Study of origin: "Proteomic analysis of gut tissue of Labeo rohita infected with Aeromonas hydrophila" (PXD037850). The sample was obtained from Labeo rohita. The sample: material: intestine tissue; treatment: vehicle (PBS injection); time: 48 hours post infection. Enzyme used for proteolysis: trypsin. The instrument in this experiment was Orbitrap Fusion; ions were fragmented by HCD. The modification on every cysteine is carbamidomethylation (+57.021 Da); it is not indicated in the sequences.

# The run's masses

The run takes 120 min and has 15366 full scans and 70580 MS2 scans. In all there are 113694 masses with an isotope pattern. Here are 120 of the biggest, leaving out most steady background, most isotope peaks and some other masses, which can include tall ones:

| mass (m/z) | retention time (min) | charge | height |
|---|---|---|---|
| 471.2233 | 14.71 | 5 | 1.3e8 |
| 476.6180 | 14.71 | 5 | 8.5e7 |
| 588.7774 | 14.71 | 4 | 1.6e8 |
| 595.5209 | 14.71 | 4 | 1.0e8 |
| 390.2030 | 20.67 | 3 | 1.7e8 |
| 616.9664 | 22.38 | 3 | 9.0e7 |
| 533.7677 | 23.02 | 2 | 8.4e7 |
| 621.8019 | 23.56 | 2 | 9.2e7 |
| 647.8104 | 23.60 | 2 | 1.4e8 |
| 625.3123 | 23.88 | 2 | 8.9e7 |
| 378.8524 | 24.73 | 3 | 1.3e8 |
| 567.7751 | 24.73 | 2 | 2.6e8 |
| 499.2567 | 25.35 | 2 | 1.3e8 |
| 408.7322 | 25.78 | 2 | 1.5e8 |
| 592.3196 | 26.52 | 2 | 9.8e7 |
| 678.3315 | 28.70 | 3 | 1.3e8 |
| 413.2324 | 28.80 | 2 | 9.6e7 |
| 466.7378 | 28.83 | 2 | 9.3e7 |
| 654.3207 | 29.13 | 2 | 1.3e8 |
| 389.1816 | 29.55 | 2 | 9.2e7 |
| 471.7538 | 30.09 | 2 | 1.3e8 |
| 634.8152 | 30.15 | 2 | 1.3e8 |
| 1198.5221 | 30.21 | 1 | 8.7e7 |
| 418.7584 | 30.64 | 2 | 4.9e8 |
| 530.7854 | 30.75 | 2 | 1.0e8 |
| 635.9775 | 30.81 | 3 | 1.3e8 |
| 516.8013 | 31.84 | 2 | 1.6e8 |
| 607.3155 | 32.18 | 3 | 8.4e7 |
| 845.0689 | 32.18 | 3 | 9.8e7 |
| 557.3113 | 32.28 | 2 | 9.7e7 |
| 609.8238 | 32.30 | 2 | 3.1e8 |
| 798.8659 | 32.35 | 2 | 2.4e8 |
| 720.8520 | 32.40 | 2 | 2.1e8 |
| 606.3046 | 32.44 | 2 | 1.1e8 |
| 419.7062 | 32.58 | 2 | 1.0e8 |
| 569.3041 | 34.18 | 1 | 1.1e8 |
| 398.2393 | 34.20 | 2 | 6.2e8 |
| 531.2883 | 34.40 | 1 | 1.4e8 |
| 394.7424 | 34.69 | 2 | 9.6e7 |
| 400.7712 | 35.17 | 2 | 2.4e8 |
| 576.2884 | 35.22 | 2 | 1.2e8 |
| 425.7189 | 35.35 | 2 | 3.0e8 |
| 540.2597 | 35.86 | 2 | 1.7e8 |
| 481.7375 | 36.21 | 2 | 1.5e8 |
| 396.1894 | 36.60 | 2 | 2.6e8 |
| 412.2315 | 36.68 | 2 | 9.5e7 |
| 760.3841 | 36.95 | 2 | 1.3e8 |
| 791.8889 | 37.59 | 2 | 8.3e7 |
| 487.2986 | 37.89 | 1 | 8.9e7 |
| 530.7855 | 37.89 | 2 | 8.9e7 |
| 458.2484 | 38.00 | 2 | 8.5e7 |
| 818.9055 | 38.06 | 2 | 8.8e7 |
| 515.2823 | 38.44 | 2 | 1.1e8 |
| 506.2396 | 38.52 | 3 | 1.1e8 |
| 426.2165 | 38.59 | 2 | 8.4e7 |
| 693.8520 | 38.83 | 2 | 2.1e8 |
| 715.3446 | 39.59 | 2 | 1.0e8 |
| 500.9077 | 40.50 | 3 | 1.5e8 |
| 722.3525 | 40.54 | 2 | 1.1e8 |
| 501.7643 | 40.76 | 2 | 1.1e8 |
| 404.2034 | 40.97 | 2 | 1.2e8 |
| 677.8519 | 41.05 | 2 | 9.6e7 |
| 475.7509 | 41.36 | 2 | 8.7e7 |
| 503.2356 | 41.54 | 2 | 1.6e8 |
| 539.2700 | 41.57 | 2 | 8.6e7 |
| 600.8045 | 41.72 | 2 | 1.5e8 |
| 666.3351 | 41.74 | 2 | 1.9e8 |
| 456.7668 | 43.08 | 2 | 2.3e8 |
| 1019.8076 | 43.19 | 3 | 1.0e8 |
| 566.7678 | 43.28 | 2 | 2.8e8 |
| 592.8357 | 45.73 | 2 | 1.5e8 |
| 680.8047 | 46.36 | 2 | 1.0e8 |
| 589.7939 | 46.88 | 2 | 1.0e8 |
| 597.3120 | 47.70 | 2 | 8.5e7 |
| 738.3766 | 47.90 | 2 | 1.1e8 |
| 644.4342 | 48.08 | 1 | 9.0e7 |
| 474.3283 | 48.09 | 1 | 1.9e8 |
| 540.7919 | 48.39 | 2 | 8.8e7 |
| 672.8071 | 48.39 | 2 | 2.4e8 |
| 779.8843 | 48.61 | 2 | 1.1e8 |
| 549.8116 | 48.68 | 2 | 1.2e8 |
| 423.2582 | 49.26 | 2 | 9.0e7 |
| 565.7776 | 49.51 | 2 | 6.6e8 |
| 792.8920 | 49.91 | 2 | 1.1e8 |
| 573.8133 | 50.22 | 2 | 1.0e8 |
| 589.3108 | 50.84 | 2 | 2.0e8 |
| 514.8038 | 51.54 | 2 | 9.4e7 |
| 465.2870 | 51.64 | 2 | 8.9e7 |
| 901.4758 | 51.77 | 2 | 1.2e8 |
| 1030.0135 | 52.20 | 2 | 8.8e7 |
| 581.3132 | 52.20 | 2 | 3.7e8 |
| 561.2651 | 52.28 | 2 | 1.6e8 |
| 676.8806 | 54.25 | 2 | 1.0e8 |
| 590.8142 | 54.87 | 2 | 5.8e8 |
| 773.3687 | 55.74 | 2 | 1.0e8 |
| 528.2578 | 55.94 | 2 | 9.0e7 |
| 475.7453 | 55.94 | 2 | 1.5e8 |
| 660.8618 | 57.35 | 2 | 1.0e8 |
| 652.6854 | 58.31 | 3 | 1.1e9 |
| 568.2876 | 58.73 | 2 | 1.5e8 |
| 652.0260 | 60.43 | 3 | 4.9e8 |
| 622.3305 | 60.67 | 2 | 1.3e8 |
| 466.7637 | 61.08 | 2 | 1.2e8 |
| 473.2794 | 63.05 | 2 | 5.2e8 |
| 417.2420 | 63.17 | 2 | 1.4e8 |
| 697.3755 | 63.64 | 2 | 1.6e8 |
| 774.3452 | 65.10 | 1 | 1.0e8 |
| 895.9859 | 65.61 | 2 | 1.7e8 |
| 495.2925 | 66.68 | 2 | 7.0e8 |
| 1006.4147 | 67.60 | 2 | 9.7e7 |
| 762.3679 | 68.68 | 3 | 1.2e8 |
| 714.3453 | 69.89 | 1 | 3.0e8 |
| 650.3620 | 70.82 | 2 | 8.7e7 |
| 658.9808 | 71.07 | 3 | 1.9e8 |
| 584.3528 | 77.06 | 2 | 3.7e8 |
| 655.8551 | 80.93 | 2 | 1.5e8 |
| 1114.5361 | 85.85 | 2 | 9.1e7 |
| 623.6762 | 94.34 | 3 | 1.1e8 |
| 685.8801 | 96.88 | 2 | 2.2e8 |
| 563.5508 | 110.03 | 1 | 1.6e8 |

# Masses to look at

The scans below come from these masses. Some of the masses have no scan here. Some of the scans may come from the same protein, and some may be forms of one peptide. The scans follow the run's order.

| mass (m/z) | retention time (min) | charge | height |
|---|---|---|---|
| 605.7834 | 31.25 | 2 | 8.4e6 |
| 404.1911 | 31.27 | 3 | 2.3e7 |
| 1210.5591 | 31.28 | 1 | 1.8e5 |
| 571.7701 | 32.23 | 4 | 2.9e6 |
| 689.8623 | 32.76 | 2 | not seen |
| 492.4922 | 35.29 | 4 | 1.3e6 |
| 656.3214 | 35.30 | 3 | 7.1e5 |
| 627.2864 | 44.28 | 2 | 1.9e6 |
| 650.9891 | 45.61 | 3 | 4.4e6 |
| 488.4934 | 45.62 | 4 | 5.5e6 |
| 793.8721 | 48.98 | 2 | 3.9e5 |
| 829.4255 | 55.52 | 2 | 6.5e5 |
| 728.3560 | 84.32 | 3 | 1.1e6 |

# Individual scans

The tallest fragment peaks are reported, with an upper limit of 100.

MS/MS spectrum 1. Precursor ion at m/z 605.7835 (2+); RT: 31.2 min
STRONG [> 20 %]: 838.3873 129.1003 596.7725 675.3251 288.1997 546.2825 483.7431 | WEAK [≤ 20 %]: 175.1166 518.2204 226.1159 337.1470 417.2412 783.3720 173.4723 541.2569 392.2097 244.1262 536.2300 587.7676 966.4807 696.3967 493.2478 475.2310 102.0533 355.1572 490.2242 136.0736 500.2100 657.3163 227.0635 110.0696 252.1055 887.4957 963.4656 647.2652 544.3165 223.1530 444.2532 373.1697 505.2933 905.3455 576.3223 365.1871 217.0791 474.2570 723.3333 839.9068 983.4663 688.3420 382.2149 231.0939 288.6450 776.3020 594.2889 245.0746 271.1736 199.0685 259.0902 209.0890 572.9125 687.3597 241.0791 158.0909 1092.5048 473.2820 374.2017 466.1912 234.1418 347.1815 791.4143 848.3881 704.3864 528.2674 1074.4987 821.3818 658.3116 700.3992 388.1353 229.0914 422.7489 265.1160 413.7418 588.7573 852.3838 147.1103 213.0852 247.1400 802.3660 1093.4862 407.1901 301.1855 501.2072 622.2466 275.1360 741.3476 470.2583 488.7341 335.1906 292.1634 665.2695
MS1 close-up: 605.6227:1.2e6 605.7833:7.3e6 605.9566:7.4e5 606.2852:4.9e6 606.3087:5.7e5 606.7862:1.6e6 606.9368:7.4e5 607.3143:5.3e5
Best match: EDKYEEEIR, 0.99
Source protein: Gamma-secretase subunit APH-1 (ROHU_010430, A0A498LY90)
Peak annotations:
mz,ion
102.0533,a1
136.0736,immonium Y
158.0909,y1-NH3
175.1166,y1
217.0791,a2
227.0635,b2-H2O
231.0939,internal EE-CO
241.0791,internal EE-H2O
244.1262,internal DK
245.0746,b2
259.0902,internal EE
271.1736,y2-NH3
288.1997,y2
292.1634,internal KY
355.1572,b3-H2O
373.1697,b3
407.1901,internal DKY
417.2412,y3
475.2310,y7-NH3 2+
483.7431,y7 2+
518.2204,b4-H2O
528.2674,y4-H2O
536.2300,b4
541.2569,y8 2+
546.2825,y4
596.7725,parent-H2O 2+
647.2652,b5-H2O
657.3163,y5-H2O
665.2695,b5
675.3251,y5
776.3020,b6-H2O
838.3873,y6
905.3455,b7-H2O
966.4807,y7

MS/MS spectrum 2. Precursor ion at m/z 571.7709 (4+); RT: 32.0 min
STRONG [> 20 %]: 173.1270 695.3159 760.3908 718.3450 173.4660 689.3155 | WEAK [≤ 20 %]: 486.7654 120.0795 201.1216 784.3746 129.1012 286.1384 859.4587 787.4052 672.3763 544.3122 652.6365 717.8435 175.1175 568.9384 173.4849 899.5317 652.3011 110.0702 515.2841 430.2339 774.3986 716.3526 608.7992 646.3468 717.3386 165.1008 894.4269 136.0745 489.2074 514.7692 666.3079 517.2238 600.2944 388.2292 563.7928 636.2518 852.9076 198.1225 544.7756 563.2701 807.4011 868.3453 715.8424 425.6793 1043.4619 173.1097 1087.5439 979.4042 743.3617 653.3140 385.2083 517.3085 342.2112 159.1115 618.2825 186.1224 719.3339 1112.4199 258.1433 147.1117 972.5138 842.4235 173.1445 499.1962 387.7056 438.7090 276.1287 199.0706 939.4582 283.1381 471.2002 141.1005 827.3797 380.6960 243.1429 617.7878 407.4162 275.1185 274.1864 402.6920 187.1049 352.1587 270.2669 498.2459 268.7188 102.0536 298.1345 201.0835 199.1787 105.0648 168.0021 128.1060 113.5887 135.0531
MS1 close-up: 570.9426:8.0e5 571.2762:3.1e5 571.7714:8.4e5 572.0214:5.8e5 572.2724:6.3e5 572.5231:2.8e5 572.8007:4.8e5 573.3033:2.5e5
Best match: SIESYHHVDEN(+0.98)GKDQGVNVR, 0.99
Source protein: Clathrin interactor 1-like protein (ROHU_035464, A0A498LHC0)
Peak annotations:
mz,ion
102.0536,immonium E
110.0702,immonium H
136.0745,immonium Y
173.1270,a2
175.1175,y1
186.1224,internal GK
201.1216,b2
274.1864,y2
352.1587,internal HVD
388.2292,y3
486.7654,y9 2+
544.3122,y5
568.9384,y15 3+
600.2944,y11-NH3 2+
608.7992,y11 2+
652.3011,y17 3+
652.6365,y17 3+ iso1
666.3079,y12 2+
672.3763,y6
695.3159,y18 3+
715.8424,y13 2+
784.3746,y14 2+
787.4052,y7
852.9076,y15 2+
972.5138,y9
1087.5439,y10

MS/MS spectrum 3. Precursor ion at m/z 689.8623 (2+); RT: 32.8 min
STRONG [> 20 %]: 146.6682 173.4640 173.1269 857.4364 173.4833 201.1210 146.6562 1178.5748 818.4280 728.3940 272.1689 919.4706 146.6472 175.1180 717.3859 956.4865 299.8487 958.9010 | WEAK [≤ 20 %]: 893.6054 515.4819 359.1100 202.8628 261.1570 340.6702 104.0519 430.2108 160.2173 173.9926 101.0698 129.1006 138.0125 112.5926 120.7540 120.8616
Best match: TVTGTTTSTSAVPR, 0.90
Source protein: AP2-interacting clathrin-endocytosis protein (H4Q32_004929, A0ABQ8N0A3)
Peak annotations:
mz,ion
173.1269,a2
175.1180,y1
201.1210,b2
272.1689,y2
717.3859,y7
818.4280,y8
919.4706,y9
1178.5748,y12

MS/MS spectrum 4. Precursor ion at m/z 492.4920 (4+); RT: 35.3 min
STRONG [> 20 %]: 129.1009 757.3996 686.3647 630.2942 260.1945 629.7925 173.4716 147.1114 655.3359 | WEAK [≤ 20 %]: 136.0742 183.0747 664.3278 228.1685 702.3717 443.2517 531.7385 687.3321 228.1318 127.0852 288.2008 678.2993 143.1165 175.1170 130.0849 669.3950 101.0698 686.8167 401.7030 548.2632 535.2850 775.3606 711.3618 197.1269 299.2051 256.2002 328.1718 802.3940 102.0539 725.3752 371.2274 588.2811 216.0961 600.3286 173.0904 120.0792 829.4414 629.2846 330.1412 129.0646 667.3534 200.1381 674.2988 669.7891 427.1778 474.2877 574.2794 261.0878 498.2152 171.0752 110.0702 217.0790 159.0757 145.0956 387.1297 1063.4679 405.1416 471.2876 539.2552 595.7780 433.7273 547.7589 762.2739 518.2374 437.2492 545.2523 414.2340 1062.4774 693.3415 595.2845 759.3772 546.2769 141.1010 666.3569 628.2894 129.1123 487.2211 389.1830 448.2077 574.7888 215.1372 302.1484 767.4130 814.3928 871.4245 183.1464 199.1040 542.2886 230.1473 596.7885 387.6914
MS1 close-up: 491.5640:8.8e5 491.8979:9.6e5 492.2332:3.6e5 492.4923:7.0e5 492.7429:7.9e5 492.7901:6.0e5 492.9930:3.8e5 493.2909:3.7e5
Best match: ATKDEEKMEIQEM(+15.99)QLK, 0.99
Source protein: Gamma-secretase subunit APH-1 (ROHU_010430, A0A498LY90)
Peak annotations:
mz,ion
101.0698,immonium Q
102.0539,immonium E
129.1009,y1-H2O
130.0849,y1-NH3
145.0956,a2
147.1114,y1
173.0904,b2
260.1945,y2
371.2274,y3-NH3
387.6914,y6-H2O 2+
401.7030,b7 2+
471.2876,y4-CH4SO
531.7385,b9 2+
535.2850,y4
545.2523,b5
574.2794,y9-H2O 2+
588.2811,b10 2+
600.3286,y5-CH4SO
664.3278,y5
674.2988,b6
775.3606,y6-NH3
802.3940,b7
1062.4774,b9
Likely interfering peptide: VKAPDVDIK/2 at m/z 492.79, with b2 228.1685, b3 299.2051, y4 474.2877, y6 686.3647, b7 725.3752, y7 757.3996

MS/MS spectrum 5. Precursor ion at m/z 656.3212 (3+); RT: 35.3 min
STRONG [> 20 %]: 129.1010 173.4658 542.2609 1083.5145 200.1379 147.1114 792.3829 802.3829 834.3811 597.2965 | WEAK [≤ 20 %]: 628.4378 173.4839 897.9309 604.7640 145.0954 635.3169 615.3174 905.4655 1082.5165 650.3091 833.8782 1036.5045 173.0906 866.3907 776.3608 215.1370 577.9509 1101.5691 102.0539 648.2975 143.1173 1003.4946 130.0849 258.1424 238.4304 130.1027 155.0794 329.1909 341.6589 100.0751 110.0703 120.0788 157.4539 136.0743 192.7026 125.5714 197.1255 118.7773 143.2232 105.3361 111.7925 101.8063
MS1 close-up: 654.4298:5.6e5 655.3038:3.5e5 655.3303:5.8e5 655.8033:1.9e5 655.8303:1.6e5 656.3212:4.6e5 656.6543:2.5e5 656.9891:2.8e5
The same neutral mass as scan 4, at another charge and at about the same time. The peaks in common include that scan's b2, b7 and y1.
Best match: ATKDEEKMEIQEM(+15.99)QLK, 0.90
Source protein: Gamma-secretase subunit APH-1 (ROHU_010430, A0A498LY90)
Peak annotations:
mz,ion
102.0539,immonium E
129.1010,y1-H2O
130.0849,y1-NH3
130.1027,y1-H2O iso1
145.0954,a2
147.1114,y1
155.0794,b2-H2O
173.0906,b2
650.3091,parent-H2O 3+
776.3608,y12 2+
792.3829,y6
802.3829,b7
833.8782,y13 2+
834.3811,y13 2+ iso1
897.9309,y14 2+
905.4655,y7

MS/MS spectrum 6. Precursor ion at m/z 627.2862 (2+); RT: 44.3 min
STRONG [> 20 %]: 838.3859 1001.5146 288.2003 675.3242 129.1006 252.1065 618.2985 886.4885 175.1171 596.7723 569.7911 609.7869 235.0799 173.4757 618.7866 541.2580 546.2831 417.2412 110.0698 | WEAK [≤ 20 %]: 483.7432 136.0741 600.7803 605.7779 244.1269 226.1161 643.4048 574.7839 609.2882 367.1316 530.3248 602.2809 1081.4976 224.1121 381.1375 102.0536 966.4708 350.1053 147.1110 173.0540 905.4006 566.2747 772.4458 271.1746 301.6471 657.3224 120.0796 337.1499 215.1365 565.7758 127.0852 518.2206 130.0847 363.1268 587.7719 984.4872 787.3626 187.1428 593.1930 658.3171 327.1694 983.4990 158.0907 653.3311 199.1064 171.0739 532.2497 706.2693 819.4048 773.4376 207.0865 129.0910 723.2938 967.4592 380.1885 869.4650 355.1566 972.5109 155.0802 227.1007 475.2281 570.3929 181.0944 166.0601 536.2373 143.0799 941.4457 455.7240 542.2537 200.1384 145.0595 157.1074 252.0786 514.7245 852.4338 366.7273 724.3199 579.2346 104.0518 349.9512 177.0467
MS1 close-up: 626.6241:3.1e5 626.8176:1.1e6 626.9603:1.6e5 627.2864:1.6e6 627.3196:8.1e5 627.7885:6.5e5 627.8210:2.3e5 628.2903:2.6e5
Against scan 1, the neutral mass is about 43.01 Da heavier. Recurring here: scan 1's y2, y3, y4, y5, y6, y7, y7 2+ and y8 2+. Shifted by that mass: scan 1's b4 to 579.2346.
Best match: (+43.01)-EDKYEEEIR, 0.90
Source protein: Gamma-secretase subunit APH-1 (ROHU_010430, A0A498LY90)
Peak annotations:
mz,ion
102.0536,immonium E
136.0741,immonium Y
145.0595,a1
157.1074,y1-H2O
158.0907,y1-NH3
173.0540,b1
175.1171,y1
271.1746,y2-NH3
288.2003,y2
417.2412,y3
475.2281,y7-NH3 2+
483.7432,y7 2+
532.2497,y8-H2O 2+
541.2580,y8 2+
546.2831,y4
579.2346,b4
675.3242,y5
838.3859,y6
966.4708,y7
1081.4976,y8

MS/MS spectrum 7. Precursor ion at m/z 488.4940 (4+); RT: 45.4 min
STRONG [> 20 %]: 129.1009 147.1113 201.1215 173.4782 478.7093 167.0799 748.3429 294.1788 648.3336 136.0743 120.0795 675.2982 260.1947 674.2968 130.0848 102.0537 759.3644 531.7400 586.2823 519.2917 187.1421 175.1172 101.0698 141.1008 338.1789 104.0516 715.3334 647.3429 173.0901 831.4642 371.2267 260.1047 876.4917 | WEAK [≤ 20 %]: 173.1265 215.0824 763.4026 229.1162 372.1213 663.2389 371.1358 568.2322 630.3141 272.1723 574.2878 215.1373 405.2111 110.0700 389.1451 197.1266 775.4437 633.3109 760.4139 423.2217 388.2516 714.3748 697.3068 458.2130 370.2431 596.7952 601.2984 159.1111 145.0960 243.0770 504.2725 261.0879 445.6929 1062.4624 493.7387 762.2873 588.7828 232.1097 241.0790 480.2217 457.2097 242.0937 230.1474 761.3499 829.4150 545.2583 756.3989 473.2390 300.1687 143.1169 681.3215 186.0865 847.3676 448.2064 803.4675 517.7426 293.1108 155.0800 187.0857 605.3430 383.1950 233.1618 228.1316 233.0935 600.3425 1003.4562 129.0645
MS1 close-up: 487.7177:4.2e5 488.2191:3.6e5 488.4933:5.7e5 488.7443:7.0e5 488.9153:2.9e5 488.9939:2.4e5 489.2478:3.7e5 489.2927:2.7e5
Relative to scan 4, this peptide measures about 15.99 Da lighter. Recurring here: scan 4's b2, b5, b6, b9, b9 2+, y1 and y2. Moved by the same mass: that scan's y4 to 519.2917, y5 to 648.3336.
Best match: ATKDEEKMEIQEMQLK, 0.99
Source protein: Gamma-secretase subunit APH-1 (ROHU_010430, A0A498LY90)
Peak annotations:
mz,ion
101.0698,immonium Q
102.0537,immonium E
104.0516,immonium M
129.1009,y1-H2O
130.0848,y1-NH3
145.0960,a2
147.1113,y1
155.0800,b2-H2O
173.0901,b2
260.1947,y2
370.2431,y3-H2O
371.1358,internal QEM-H2O
371.2267,y3-NH3
388.2516,y3
389.1451,internal QEM
458.2130,b8-H2O 2+
519.2917,y4
531.7400,b9 2+
545.2583,b5
630.3141,y5-H2O
648.3336,y5
674.2968,b6
759.3644,y6-NH3
1062.4624,b9

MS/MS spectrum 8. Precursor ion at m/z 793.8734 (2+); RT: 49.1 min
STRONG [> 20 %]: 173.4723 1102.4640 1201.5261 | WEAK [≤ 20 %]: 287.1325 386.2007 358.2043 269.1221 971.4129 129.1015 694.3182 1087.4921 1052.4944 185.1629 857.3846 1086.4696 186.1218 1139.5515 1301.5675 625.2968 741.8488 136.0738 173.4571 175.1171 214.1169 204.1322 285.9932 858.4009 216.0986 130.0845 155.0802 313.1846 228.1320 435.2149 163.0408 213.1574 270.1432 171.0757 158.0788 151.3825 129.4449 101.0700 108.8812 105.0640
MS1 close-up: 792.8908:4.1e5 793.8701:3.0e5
Best match: ATNVVMNYTETESK, 0.90
Source protein: Clathrin interactor 1-like protein (ROHU_035464, A0A498LHC0)
Peak annotations:
mz,ion
129.1015,y1-H2O
130.0845,y1-NH3
136.0738,immonium Y
155.0802,b2-H2O
269.1221,b3-H2O
287.1325,b3
313.1846,internal NVV
358.2043,a4
386.2007,b4
694.3182,y6
857.3846,y7
971.4129,y8
1102.4640,y9
1201.5261,y10

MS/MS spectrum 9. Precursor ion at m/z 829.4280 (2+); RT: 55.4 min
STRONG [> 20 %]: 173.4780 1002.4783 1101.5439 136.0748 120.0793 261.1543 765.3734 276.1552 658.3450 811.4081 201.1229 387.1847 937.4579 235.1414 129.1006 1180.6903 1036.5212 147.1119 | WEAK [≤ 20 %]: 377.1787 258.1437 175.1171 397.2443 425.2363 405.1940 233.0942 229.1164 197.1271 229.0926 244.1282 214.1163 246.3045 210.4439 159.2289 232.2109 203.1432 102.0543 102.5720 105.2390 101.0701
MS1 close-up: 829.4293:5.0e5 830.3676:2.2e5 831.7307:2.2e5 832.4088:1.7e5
Best match: unidentified

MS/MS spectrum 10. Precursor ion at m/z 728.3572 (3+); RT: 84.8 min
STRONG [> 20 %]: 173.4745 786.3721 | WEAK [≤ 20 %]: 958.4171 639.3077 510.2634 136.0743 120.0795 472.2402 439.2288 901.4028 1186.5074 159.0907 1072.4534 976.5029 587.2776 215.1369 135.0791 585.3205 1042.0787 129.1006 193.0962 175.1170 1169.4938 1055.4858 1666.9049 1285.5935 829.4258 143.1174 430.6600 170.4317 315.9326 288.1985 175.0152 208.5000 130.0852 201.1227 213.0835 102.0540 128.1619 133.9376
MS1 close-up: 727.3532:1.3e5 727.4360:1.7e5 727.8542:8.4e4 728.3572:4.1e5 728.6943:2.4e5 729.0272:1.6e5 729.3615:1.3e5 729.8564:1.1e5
Best match: ITEQLIEAVNNGDFEAYTR, 0.99
Source protein: a variant or close relative of 2-oxoglutarate dehydrogenase complex component E1 (ROHU_021534, A0A498MZL4)
Peak annotations:
mz,ion
102.0540,immonium E
120.0795,immonium F
136.0743,immonium Y
175.1170,y1
215.1369,b2
439.2288,y3
472.2402,b4
510.2634,y4
585.3205,b5
639.3077,y5
786.3721,y6
901.4028,y7
958.4171,y8
1072.4534,y9
1169.4938,y10-NH3
1186.5074,y10
1285.5935,y11

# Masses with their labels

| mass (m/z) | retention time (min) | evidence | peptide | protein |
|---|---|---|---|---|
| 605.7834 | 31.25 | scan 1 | EDKYEEEIR | Gamma-secretase subunit APH-1 (A0A498LY90) |
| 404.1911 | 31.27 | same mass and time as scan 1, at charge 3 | EDKYEEEIR | Gamma-secretase subunit APH-1 (A0A498LY90) |
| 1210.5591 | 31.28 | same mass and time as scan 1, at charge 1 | EDKYEEEIR | Gamma-secretase subunit APH-1 (A0A498LY90) |
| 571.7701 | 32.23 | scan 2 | SIESYHHVDEN(+0.98)GKDQGVNVR | Clathrin interactor 1-like protein (A0A498LHC0) |
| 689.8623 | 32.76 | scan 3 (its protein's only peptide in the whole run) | TVTGTTTSTSAVPR | AP2-interacting clathrin-endocytosis protein (A0ABQ8N0A3) (rests on one peptide) |
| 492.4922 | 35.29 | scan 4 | ATKDEEKMEIQEM(+15.99)QLK | Gamma-secretase subunit APH-1 (A0A498LY90) |
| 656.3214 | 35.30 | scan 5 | ATKDEEKMEIQEM(+15.99)QLK | Gamma-secretase subunit APH-1 (A0A498LY90) |
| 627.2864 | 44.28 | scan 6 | (+43.01)-EDKYEEEIR | Gamma-secretase subunit APH-1 (A0A498LY90) |
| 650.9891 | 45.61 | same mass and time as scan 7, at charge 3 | ATKDEEKMEIQEMQLK | Gamma-secretase subunit APH-1 (A0A498LY90) |
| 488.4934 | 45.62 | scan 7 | ATKDEEKMEIQEMQLK | Gamma-secretase subunit APH-1 (A0A498LY90) |
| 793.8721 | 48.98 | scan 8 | ATNVVMNYTETESK | Clathrin interactor 1-like protein (A0A498LHC0) |
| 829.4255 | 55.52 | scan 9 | unknown | - |
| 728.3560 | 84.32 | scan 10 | ITEQLIEAVNNGDFEAYTR | a variant or close relative of 2-oxoglutarate dehydrogenase complex component E1 (A0A498MZL4) |

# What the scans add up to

- Scans 1, 4, 5, 6 and 7: 2 peptides of Gamma-secretase subunit APH-1 (ROHU_010430, A0A498LY90). These scans cover residues 98-113 and 218-226 of its 498 residues.
- Scans 2 and 8: 2 peptides of Clathrin interactor 1-like protein (ROHU_035464, A0A498LHC0). These scans cover residues 14-27 and 120-139 of its 641 residues.